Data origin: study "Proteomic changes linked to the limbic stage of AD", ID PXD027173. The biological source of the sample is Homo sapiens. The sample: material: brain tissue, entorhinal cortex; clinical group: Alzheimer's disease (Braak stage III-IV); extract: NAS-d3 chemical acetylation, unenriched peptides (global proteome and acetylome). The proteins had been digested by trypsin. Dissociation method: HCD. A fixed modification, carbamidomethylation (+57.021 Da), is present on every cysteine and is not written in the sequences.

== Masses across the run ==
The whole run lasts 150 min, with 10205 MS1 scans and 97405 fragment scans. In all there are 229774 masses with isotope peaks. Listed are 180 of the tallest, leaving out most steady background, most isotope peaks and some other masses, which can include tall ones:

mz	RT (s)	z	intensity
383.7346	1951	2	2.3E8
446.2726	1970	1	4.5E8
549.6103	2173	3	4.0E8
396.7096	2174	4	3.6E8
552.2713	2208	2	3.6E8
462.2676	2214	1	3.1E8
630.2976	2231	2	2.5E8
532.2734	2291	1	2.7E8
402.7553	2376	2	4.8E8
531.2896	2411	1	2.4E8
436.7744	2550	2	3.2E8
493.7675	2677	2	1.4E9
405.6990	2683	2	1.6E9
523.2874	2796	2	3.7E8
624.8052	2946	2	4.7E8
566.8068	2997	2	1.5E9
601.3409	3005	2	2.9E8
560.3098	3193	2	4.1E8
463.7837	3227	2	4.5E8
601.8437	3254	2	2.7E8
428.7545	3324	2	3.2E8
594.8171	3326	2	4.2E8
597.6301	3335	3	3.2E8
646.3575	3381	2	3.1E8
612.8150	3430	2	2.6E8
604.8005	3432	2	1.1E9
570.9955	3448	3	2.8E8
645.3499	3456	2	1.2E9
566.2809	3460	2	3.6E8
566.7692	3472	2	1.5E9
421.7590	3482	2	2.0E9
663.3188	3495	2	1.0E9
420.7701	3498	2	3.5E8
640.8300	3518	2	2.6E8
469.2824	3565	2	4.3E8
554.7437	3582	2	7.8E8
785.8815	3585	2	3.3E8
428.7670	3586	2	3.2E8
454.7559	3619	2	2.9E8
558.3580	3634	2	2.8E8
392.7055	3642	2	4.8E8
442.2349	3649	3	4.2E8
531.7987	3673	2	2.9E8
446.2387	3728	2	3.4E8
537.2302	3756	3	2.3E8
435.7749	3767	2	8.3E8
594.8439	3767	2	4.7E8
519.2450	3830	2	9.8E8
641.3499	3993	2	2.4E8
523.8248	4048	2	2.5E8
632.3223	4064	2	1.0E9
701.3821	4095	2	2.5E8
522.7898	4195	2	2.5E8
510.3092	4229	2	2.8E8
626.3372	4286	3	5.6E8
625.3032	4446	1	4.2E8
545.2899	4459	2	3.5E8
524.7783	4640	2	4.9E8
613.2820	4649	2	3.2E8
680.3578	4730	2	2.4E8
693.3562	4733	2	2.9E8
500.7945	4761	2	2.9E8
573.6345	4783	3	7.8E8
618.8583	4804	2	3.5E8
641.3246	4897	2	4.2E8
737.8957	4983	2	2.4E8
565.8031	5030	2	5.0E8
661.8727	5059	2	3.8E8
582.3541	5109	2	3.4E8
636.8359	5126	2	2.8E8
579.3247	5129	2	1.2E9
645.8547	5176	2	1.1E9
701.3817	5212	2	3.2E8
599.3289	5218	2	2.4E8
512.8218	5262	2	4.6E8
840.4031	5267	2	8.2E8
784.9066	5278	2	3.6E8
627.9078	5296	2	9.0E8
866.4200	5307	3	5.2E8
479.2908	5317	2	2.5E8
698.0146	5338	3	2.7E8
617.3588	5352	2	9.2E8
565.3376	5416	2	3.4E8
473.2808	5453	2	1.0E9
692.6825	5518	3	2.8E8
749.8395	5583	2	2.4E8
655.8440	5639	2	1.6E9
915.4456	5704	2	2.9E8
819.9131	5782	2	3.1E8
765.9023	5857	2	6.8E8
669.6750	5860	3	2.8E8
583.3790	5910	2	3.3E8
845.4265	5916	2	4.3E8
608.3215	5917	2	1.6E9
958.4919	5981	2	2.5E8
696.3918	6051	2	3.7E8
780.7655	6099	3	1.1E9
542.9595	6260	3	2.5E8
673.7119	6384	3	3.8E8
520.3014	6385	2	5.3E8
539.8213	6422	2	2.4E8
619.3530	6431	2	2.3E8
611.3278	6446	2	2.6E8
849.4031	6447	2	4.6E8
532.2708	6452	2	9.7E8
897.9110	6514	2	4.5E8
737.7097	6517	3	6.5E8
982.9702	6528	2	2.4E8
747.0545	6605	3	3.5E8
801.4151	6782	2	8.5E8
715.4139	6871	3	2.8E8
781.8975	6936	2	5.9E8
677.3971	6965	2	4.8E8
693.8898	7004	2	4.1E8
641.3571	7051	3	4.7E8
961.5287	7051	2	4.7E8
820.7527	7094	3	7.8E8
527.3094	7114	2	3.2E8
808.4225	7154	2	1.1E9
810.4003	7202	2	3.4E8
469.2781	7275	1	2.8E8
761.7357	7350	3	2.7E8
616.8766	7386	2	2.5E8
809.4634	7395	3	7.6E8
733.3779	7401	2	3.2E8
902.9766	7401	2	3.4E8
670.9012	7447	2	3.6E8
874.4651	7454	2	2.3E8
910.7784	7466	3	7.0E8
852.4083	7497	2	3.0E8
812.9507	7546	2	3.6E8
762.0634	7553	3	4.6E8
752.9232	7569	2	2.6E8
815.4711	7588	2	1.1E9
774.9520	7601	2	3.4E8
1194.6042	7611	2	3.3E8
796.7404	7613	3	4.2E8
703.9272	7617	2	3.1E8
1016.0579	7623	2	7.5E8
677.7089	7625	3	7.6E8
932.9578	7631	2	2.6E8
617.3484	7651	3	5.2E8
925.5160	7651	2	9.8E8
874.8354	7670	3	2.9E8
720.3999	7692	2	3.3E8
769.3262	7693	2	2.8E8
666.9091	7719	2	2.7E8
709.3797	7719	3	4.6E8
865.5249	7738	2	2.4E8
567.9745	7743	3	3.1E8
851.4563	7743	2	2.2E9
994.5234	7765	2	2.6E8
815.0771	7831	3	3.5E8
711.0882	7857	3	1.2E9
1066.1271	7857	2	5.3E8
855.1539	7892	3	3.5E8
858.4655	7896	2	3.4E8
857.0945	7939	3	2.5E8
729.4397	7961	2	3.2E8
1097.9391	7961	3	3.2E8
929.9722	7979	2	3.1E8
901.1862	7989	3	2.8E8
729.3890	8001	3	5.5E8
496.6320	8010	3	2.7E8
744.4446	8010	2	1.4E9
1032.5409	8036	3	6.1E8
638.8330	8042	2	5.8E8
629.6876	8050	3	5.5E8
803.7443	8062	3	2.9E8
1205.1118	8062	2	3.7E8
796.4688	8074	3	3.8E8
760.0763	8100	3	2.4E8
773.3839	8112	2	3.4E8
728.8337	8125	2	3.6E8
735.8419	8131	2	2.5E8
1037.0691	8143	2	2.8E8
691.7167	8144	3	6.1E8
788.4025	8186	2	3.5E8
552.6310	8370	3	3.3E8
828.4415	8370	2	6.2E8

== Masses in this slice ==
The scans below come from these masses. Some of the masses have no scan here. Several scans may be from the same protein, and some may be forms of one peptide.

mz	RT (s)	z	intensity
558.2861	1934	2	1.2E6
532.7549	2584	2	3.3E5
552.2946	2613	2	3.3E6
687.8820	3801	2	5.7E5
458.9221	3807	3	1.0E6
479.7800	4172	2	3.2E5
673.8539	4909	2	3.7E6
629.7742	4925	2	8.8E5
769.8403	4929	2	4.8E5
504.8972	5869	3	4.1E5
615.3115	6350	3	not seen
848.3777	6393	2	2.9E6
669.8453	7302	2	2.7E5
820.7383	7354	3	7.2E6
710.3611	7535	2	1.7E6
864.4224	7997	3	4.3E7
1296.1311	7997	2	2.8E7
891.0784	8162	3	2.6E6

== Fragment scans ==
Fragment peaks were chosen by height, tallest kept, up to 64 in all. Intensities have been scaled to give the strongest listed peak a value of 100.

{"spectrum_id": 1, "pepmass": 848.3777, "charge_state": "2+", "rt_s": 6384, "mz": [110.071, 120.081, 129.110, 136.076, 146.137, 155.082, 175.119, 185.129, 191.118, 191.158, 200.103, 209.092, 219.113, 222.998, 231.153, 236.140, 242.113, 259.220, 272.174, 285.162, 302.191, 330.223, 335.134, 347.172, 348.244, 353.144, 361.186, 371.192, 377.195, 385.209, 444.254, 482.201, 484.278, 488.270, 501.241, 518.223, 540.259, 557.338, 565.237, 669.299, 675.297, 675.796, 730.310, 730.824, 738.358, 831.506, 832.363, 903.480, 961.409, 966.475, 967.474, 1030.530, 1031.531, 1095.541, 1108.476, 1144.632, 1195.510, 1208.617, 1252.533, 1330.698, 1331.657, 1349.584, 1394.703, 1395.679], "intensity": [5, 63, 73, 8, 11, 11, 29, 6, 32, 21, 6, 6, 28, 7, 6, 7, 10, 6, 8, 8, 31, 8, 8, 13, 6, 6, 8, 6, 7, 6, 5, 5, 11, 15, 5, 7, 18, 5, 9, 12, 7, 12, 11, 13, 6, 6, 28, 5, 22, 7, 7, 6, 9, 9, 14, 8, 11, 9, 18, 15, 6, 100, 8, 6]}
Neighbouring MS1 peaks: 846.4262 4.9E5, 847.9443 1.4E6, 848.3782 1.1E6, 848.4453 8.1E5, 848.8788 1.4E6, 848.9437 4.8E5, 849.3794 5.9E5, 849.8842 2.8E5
Annotation:
* 175.12 = y1
* 377.20 = y3
* 540.26 = y4
* 669.30 = y5
* 832.36 = y6
* 961.41 = y7
* 1108.48 = y8
* 1195.51 = y9
* 1252.53 = y10
* 1349.58 = y11
* 675.30 = y11²⁺
* 219.11 = b2
* 347.17 = b3
* 501.24 = b5
* 191.12 = a2
* 155.08 = internal PG
* 200.10 = internal AQ
* 242.11 = internal PGS
* 518.22 = internal PGSFE
* 120.08 = F immonium
* 136.08 = Y immonium
* 675.80 = y11²⁺ 13C
Sequence: FAQPGSFEYEYAMR, 0.99
From: Non-POU domain-containing octamer-binding protein (NONO, Q15233)

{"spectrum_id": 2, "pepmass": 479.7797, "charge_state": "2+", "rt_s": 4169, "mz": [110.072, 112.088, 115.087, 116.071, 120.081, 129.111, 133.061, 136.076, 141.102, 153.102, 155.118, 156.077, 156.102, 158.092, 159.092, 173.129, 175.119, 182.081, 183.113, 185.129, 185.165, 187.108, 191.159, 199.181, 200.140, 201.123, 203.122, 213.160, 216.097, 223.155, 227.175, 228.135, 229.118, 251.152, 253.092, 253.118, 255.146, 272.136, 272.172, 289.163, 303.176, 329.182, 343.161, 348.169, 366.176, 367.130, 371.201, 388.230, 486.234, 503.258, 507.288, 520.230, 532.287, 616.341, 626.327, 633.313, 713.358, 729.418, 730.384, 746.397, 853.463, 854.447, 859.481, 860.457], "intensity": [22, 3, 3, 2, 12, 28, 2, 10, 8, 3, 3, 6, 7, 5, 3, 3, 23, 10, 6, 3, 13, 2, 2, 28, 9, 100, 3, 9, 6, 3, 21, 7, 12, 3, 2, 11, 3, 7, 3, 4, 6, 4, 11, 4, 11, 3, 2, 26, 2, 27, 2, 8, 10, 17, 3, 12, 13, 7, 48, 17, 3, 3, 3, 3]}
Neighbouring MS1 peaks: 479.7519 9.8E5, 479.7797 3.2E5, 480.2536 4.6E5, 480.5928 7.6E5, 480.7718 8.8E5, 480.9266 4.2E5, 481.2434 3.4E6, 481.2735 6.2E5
Annotation:
* 175.12 = y1
* 520.23 = y4
* 633.31 = y5
* 746.40 = y6
* 859.48 = y7
* 213.16 = b2
* 158.09 = y1-NH3
* 185.17 = a2
* 112.09 = R-NH3 immonium
Sequence: VLLLCNAR, 0.80
From: 85/88 kDa calcium-independent phospholipase A2 (PLA2G6, O60733), if the peptide is right

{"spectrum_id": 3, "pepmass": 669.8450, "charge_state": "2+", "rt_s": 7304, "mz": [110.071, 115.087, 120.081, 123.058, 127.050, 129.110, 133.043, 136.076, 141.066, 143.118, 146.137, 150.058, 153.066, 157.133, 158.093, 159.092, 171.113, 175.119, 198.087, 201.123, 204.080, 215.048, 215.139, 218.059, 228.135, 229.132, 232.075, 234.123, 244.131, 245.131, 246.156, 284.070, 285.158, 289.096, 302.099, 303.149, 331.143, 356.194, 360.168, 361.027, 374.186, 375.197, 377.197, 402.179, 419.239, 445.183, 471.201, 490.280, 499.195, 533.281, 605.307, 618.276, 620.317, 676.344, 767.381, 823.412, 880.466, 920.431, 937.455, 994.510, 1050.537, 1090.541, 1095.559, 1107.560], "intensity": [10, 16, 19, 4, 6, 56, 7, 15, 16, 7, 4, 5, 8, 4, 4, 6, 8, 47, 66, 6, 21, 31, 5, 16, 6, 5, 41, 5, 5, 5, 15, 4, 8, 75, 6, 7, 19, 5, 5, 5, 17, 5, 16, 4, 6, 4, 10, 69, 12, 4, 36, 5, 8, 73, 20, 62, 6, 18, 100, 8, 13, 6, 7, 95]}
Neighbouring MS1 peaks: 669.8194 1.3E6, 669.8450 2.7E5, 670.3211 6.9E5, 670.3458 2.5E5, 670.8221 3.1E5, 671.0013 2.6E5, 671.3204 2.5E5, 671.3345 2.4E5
Annotation:
* 175.12 = y1
* 419.24 = y3
* 533.28 = y4
* 620.32 = y5
* 767.38 = y6
* 880.47 = y7
* 994.51 = y8
* 1095.56 = y9
* 244.13 = b3
* 158.09 = y1-NH3
* 127.05 = b2-H2O
* 120.08 = F immonium
Sequence: SGVTNLFSNPFR, 0.90
From: 85/88 kDa calcium-independent phospholipase A2 (PLA2G6, O60733)

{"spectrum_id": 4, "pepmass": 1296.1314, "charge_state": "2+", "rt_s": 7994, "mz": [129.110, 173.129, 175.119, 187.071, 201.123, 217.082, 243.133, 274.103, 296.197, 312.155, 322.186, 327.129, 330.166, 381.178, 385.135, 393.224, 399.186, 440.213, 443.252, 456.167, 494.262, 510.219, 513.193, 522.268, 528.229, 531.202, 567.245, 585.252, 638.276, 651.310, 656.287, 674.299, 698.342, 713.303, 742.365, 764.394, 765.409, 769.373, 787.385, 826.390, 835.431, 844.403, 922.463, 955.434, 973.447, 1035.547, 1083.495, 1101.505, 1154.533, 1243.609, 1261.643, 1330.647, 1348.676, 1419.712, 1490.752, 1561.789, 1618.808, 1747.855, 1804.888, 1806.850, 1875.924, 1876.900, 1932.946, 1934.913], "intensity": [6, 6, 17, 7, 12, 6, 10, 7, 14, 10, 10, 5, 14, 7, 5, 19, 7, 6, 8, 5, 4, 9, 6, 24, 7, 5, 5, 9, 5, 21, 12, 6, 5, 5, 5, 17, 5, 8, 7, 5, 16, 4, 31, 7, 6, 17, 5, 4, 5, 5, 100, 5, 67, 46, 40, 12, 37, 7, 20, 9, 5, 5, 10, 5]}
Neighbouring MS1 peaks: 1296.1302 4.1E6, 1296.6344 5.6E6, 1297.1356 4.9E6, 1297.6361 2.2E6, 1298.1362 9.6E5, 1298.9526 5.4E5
Annotation:
* 175.12 = y1
* 322.19 = y2
* 393.22 = y3
* 522.27 = y4
* 651.31 = y5
* 764.39 = y6
* 835.43 = y7
* 922.46 = y8
* 1035.55 = y9
* 1261.64 = y11
* 1348.68 = y12
* 1419.71 = y13
* 1490.75 = y14
* 1561.79 = y15
* 1618.81 = y16
* 1747.86 = y17
* 1804.89 = y18
* 1875.92 = y19
* 1932.95 = y20
* 201.12 = b2
* 443.25 = b4
* 787.39 = b8
* 844.40 = b9
* 973.45 = b10
* 1101.51 = b12
* 296.20 = b3-H2O
* 698.34 = b7-H2O
* 769.37 = b8-H2O
* 826.39 = b9-H2O
* 955.43 = b10-H2O
* 1083.50 = b12-H2O
* 1154.53 = b13-H2O
* 173.13 = a2
* 187.07 = internal EG
* 217.08 = internal ES
* 243.13 = internal LE
* 274.10 = internal SEG
* 312.16 = internal SLE-H2O
* 330.17 = internal SLE
Sequence: LSLESEGAGEGAAASPELSALEEAFR, 0.99
From: Tubulin polymerization-promoting protein (TPPP, O94811)

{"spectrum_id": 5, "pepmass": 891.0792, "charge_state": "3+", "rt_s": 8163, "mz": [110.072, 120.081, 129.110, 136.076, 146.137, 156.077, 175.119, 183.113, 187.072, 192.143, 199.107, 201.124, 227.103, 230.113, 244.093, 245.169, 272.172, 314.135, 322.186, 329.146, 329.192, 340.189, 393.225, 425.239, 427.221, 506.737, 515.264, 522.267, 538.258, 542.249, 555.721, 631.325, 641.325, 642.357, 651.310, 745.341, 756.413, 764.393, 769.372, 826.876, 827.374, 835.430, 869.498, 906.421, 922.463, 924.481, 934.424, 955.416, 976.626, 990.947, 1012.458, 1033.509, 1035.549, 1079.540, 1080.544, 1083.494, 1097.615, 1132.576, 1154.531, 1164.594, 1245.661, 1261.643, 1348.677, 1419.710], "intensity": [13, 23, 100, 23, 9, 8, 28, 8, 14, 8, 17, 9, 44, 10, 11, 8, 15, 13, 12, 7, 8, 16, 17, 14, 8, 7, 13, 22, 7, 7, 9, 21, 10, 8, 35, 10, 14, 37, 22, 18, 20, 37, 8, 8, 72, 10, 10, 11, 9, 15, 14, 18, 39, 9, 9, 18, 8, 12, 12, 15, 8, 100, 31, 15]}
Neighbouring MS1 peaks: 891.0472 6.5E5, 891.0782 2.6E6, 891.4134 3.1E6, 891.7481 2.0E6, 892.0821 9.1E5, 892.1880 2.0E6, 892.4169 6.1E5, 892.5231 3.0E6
Against scan 4, the neutral mass is about 79.97 Da heavier. Shared peaks include that scan's y5, y6, y7, y8, y9, y11, y12 and y13.
Annotation:
* 175.12 = y1
* 322.19 = y2
* 393.23 = y3
* 522.27 = y4
* 651.31 = y5
* 764.39 = y6
* 835.43 = y7
* 922.46 = y8
* 1035.55 = y9
* 1164.59 = y10
* 1261.64 = y11
* 631.33 = y11²⁺
* 1348.68 = y12
* 1419.71 = y13
* 201.12 = b2
* 183.11 = b2-H2O
* 425.24 = b4-H2O
* 769.37 = b8-H3PO4
* 1012.46 = b11-H3PO4
* 1083.49 = b12-H3PO4
* 1154.53 = b13-H3PO4
* 187.07 = internal EG
* 199.11 = internal PE-CO
* 227.10 = internal PE
* 230.11 = internal AAS
* 244.09 = internal GEG
* 314.14 = internal SPE
* 329.15 = internal EGAA
* 340.19 = internal PEL
* 427.22 = internal SPEL
* 120.08 = F immonium
Sequence: LSLES[Phospho]EGAGEGAAASPELSALEEAFR, 0.50 or LS[Phospho]LESEGAGEGAAASPELSALEEAFR, 0.45
The site of the modification is ambiguous.
From: Tubulin polymerization-promoting protein (TPPP, O94811)

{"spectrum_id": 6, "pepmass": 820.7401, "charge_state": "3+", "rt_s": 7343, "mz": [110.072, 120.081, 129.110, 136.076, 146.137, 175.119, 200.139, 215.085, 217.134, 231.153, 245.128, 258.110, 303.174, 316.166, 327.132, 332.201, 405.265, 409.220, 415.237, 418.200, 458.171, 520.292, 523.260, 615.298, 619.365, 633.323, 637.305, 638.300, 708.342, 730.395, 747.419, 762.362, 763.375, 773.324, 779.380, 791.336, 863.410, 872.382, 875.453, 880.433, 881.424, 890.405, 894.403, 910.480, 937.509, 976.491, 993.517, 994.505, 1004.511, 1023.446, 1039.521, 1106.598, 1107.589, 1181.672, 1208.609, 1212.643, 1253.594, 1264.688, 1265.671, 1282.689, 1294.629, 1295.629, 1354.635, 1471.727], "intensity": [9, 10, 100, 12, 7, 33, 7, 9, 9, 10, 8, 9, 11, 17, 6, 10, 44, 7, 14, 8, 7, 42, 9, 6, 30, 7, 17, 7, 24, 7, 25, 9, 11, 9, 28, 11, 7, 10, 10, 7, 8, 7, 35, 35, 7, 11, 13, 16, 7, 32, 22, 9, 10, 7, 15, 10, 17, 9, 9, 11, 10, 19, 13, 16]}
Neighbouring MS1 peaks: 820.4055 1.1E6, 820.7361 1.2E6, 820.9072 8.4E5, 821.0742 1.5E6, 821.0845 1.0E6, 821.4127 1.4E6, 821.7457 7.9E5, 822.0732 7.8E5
Annotation: no assignments
Sequence: no peptide assigned

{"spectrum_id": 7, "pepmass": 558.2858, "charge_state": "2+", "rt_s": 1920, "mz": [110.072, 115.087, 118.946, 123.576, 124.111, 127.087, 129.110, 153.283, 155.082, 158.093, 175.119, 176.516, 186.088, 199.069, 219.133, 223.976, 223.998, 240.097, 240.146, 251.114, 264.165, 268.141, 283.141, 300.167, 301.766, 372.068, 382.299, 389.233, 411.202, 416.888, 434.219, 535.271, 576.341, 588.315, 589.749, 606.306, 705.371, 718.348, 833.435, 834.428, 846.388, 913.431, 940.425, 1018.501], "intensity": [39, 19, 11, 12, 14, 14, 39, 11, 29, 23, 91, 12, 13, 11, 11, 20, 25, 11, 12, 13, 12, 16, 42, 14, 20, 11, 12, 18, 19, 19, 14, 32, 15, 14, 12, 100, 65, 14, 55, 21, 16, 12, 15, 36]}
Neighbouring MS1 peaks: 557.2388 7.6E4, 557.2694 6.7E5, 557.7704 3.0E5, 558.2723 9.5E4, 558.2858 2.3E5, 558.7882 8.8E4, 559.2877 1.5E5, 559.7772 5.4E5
Annotation:
* 175.12 = y1
* 434.22 = y3
* 535.27 = y4
* 606.31 = y5
* 705.37 = y6
* 833.44 = y7
* 1018.50 = y9
* 155.08 = b2
* 283.14 = b3
* 411.20 = b4
* 158.09 = y1-NH3
* 127.09 = a2
* 186.09 = internal GQ
Sequence: PGQQVATCVR, 0.99
From: Cold shock domain-containing protein E1 (CSDE1, O75534)

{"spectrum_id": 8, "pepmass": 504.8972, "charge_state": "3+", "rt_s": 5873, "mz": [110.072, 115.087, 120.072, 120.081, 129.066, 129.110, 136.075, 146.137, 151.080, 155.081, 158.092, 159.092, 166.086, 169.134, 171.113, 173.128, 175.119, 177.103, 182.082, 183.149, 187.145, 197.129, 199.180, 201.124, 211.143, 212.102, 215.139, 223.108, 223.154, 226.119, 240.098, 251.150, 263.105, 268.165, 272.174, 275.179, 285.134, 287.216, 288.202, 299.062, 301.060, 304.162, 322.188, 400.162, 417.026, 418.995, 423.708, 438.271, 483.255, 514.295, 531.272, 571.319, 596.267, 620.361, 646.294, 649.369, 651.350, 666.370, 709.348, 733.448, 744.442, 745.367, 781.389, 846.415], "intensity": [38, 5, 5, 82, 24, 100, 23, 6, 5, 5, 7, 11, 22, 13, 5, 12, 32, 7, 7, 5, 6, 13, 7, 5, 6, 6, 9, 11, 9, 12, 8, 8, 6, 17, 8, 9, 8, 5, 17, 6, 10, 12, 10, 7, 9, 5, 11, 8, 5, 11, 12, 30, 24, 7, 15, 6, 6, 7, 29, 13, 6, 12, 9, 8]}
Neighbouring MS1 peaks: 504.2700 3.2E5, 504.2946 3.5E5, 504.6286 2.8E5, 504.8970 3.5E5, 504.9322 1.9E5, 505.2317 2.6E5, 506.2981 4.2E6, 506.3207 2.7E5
Annotation:
* 175.12 = y1
* 304.16 = y2
* 596.27 = y4
* 709.35 = y5
* 846.42 = y6
* 423.71 = y6²⁺
* 158.09 = y1-NH3
* 240.10 = b2-H2O
* 400.16 = internal DFH
* 110.07 = H immonium
* 120.08 = F immonium
* 136.08 = Y immonium
Sequence: EQFDFHLYEER, 0.99
From: Multiple C2 and transmembrane domain-containing protein 1 (MCTP1, Q6DN14)

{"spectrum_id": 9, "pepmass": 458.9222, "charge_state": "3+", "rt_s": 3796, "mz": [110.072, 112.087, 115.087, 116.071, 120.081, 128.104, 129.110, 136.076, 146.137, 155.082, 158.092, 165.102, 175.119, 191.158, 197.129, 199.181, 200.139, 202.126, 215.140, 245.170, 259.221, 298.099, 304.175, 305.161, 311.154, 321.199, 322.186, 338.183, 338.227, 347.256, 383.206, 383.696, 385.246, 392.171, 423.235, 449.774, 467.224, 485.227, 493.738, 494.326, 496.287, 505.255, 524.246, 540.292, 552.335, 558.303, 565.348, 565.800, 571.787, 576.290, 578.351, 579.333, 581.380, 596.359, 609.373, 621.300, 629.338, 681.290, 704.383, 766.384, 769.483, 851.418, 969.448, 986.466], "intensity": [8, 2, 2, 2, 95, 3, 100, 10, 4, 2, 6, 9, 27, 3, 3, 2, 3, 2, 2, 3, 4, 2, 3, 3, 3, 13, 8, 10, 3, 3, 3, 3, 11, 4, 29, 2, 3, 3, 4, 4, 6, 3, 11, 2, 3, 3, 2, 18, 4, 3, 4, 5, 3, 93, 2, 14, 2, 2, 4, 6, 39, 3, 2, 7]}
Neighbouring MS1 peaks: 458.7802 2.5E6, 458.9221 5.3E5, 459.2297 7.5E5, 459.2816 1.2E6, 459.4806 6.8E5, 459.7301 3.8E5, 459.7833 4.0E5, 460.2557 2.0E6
Annotation:
* 175.12 = y1
* 540.29 = y4
* 766.38 = y6
* 383.70 = y6²⁺
* 383.21 = b3
* 496.29 = b4
* 609.37 = b5
* 158.09 = y1-NH3
* 581.38 = a5
* 110.07 = H immonium
* 112.09 = R-NH3 immonium
Sequence: RPELIPEDLHR, 0.90
From: Rho guanine nucleotide exchange factor 12 (ARHGEF12, Q9NZN5)

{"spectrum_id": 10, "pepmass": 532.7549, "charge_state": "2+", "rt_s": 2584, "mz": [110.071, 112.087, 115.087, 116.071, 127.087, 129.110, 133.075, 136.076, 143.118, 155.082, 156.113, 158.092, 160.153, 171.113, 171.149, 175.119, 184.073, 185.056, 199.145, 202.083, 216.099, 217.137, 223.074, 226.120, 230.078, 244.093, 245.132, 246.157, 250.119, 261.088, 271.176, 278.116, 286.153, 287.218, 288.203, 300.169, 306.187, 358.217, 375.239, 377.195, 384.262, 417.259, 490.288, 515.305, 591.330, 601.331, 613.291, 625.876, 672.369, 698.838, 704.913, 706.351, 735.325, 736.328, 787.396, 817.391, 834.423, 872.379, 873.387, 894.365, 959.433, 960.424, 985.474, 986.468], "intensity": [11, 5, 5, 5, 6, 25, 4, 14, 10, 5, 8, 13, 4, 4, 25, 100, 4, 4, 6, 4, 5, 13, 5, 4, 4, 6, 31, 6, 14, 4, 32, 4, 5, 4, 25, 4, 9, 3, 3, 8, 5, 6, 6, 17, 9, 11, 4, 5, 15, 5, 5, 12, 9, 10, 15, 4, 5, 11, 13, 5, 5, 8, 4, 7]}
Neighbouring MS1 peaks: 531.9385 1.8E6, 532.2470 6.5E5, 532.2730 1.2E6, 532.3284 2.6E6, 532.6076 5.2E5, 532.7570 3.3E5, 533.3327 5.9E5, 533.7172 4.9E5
Annotation:
* 175.12 = y1
* 375.24 = y3
* 601.33 = y5
* 672.37 = y6
* 787.40 = y7
* 278.12 = b2
* 158.09 = y1-NH3
* 261.09 = b2-NH3
* 872.38 = b8-H2O
* 250.12 = a2
* 112.09 = R-NH3 immonium
* 136.08 = Y immonium
Sequence: NYDAPETVR, 0.80
From: 85/88 kDa calcium-independent phospholipase A2 (PLA2G6, O60733), if the peptide is right

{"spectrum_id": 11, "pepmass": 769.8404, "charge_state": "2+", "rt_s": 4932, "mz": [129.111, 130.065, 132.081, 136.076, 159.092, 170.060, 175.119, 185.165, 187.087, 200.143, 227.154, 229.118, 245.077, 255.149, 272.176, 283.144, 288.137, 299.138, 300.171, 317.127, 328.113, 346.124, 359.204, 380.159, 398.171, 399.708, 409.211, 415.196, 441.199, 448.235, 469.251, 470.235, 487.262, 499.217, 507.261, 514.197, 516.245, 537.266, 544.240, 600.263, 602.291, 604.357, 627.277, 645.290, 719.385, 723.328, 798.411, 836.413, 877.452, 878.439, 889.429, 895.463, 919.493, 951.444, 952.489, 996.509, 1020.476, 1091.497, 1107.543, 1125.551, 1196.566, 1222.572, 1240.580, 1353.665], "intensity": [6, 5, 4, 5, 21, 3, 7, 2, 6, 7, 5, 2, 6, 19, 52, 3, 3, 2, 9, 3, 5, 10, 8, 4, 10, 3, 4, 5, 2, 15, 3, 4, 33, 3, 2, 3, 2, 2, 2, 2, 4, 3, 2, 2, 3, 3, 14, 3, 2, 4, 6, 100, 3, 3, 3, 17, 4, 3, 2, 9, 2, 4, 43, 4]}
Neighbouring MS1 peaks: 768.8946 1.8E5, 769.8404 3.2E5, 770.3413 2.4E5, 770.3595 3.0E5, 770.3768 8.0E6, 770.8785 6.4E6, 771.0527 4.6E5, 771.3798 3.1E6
Annotation:
* 175.12 = y1
* 889.43 = y9
* 1020.48 = y10
* 1091.50 = y11
* 1222.57 = y12
* 317.13 = b3
Sequence: MGQMAMGGAMGINNR, 0.45
From: Non-POU domain-containing octamer-binding protein (NONO, Q15233), if the peptide is right

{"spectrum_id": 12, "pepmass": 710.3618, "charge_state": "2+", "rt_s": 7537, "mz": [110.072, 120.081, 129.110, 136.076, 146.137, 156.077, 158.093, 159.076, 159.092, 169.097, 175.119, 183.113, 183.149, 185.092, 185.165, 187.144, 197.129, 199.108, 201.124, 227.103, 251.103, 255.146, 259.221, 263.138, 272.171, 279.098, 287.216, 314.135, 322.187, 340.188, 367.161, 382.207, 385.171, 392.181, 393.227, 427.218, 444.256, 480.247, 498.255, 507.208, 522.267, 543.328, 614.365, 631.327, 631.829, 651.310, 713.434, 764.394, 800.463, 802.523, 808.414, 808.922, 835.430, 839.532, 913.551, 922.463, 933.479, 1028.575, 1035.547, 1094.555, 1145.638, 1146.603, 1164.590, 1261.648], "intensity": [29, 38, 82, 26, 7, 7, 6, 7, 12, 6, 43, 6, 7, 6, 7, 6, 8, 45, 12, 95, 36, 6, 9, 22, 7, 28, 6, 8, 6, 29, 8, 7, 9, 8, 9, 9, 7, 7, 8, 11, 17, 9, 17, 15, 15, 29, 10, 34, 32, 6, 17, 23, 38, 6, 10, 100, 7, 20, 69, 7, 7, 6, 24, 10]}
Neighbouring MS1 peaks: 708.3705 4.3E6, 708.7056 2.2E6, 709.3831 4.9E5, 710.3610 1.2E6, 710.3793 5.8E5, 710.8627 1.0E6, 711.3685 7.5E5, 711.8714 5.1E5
Relative to scan 4, this peptide measures about 1171.54 Da lighter. Shared peaks include that scan's y3, y4, y5, y6, y7, y8, y9 and y11.
Annotation:
* 175.12 = y1
* 322.19 = y2
* 393.23 = y3
* 522.27 = y4
* 651.31 = y5
* 764.39 = y6
* 835.43 = y7
* 922.46 = y8
* 1035.55 = y9
* 1164.59 = y10
* 1261.65 = y11
* 631.33 = y11²⁺
* 159.08 = b2
* 385.17 = b4
* 498.26 = b5
* 158.09 = y1-NH3
* 367.16 = b4-H2O
* 480.25 = b5-H2O
* 314.14 = internal SPE
* 340.19 = internal PEL
* 427.22 = internal SPEL
* 120.08 = F immonium
* 631.83 = y11²⁺ 13C
Sequence: ASPELSALEEAFR, 0.99
From: Tubulin polymerization-promoting protein (TPPP, O94811)

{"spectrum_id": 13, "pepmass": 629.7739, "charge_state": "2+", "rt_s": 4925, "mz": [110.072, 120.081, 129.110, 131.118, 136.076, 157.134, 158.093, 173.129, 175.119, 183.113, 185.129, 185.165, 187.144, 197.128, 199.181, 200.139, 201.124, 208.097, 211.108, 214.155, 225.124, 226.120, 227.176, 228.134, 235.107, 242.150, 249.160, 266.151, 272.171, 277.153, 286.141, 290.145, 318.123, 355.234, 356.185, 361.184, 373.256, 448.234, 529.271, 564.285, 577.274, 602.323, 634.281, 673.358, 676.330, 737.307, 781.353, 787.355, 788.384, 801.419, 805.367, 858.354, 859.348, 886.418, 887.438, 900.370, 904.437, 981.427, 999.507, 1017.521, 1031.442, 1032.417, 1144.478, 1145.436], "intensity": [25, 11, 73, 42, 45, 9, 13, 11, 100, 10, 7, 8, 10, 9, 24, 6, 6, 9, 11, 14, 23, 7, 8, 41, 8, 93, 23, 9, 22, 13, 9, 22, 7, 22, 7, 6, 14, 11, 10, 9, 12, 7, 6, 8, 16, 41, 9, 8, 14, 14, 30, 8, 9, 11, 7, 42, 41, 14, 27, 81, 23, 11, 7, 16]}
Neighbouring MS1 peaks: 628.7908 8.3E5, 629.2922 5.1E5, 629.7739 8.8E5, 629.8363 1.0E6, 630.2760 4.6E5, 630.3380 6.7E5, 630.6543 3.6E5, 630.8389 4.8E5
Annotation:
* 175.12 = y1
* 448.23 = y3
* 577.27 = y4
* 737.31 = y5
* 900.37 = y6
* 228.13 = b2
* 158.09 = y1-NH3
* 318.12 = y2-NH3
* 211.11 = b2-NH3
* 200.14 = a2
* 136.08 = Y immonium
Sequence: INMYCELCR, 0.99
From: E3 ubiquitin-protein ligase TRIM36 (TRIM36, Q9NQ86)

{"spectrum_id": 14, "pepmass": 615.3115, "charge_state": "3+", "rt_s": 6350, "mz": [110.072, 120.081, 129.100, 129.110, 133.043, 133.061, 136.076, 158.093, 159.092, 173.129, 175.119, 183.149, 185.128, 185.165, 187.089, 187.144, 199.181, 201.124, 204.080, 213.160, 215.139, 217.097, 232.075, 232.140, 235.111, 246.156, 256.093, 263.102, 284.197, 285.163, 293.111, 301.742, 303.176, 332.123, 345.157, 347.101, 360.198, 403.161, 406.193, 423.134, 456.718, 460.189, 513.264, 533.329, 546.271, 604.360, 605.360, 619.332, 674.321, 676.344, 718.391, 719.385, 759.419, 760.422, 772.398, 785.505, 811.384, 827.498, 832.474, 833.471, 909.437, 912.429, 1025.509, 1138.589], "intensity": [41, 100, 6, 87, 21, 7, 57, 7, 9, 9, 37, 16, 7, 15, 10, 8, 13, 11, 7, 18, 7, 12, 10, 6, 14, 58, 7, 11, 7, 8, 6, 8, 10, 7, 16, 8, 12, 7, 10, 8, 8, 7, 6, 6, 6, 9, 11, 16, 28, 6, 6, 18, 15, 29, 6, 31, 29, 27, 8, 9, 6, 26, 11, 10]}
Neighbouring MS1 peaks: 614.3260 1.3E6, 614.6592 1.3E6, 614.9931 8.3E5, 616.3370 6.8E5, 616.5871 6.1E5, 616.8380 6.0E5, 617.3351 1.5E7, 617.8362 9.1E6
Annotation:
* 175.12 = y1
* 246.16 = y2
* 674.32 = y7
* 811.38 = y8
* 406.19 = y8²⁺
* 912.43 = y9
* 456.72 = y9²⁺
* 1025.51 = y10
* 513.26 = y10²⁺
* 1138.59 = y11
* 619.33 = y12²⁺
* 263.10 = b2
* 423.13 = b3
* 158.09 = y1-NH3
* 235.11 = a2
* 185.13 = internal AI
* 185.17 = internal IV-CO
* 187.14 = internal LT-CO
* 204.08 = internal CA-CO
* 213.16 = internal IV
* 215.14 = internal LT
* 232.08 = internal CA
* 284.20 = internal AIV
* 345.16 = internal CAI
* 347.10 = internal DCA
* 460.19 = internal DCAI
* 110.07 = H immonium
* 120.08 = F immonium
* 133.04 = C(cam) immonium
Sequence: FDCAIVLLTHGANADAR, 0.99
From: 85/88 kDa calcium-independent phospholipase A2 (PLA2G6, O60733)

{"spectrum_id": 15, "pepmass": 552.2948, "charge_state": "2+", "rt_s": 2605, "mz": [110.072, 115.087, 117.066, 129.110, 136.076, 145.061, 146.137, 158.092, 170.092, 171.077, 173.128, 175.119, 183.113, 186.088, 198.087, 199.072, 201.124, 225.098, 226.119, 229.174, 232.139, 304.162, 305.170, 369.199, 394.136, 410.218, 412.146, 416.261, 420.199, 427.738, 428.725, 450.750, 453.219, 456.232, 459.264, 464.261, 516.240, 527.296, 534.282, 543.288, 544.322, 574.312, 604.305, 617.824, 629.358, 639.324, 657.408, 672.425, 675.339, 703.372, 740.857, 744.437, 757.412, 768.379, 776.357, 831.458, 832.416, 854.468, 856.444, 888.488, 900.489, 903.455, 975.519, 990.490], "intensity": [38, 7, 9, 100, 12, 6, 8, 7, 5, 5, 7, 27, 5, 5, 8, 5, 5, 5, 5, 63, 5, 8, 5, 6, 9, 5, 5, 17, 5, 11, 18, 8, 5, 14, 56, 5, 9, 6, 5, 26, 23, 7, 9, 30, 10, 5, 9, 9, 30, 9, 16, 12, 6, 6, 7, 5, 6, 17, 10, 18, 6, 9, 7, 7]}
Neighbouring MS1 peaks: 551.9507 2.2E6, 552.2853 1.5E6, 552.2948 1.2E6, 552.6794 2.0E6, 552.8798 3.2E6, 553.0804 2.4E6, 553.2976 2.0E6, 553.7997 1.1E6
Annotation:
* 175.12 = y1
* 416.26 = y4
* 544.32 = y5
* 657.41 = y6
* 744.44 = y7
* 888.49 = y9
* 975.52 = y10
* 158.09 = y1-NH3
* 527.30 = y5-NH3
* 198.09 = b2-H2O
* 199.07 = b2-NH3
* 543.29 = precursor-H2O²⁺
Sequence: QSGSSIQGALR, 0.99
From: Isoform D of Plasma membrane calcium-transporting ATPase 1 (ATP2B1, P20020-1) (or a close relative)

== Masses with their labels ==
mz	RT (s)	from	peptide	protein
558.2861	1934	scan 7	PGQQVATCVR	CSDE1
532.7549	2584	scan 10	NYDAPETVR (uncertain)	PLA2G6, if the peptide is right
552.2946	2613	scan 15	QSGSSIQGALR	ATP2B1 (or a close relative)
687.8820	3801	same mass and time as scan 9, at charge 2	RPELIPEDLHR	ARHGEF12
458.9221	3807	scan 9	RPELIPEDLHR	ARHGEF12
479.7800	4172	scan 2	VLLLCNAR (uncertain)	PLA2G6, if the peptide is right
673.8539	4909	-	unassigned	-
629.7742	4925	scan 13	INMYCELCR	TRIM36
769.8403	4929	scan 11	MGQMAMGGAMGINNR (only a guess)	NONO, if the peptide is right
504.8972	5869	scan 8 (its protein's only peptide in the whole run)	EQFDFHLYEER	MCTP1 (rests on one peptide)
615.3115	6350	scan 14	FDCAIVLLTHGANADAR	PLA2G6
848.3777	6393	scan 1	FAQPGSFEYEYAMR	NONO
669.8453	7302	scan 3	SGVTNLFSNPFR	PLA2G6
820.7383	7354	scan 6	unassigned	-
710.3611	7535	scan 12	ASPELSALEEAFR	TPPP
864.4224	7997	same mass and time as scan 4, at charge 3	LSLESEGAGEGAAASPELSALEEAFR	TPPP
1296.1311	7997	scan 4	LSLESEGAGEGAAASPELSALEEAFR	TPPP
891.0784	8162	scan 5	LSLES[Phospho]EGAGEGAAASPELSALEEAFR (site uncertain)	TPPP

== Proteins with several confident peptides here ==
- Scans 3 and 14: 2 peptides of 85/88 kDa calcium-independent phospholipase A2 (PLA2G6, O60733). These scans cover residues 12-23 and 330-346 of its 806 residues. Scans 2 and 10 may belong here too.
- Scans 4, 5 and 12: 2 peptides of Tubulin polymerization-promoting protein (TPPP, O94811). These scans cover residues 31-56 of its 219 residues.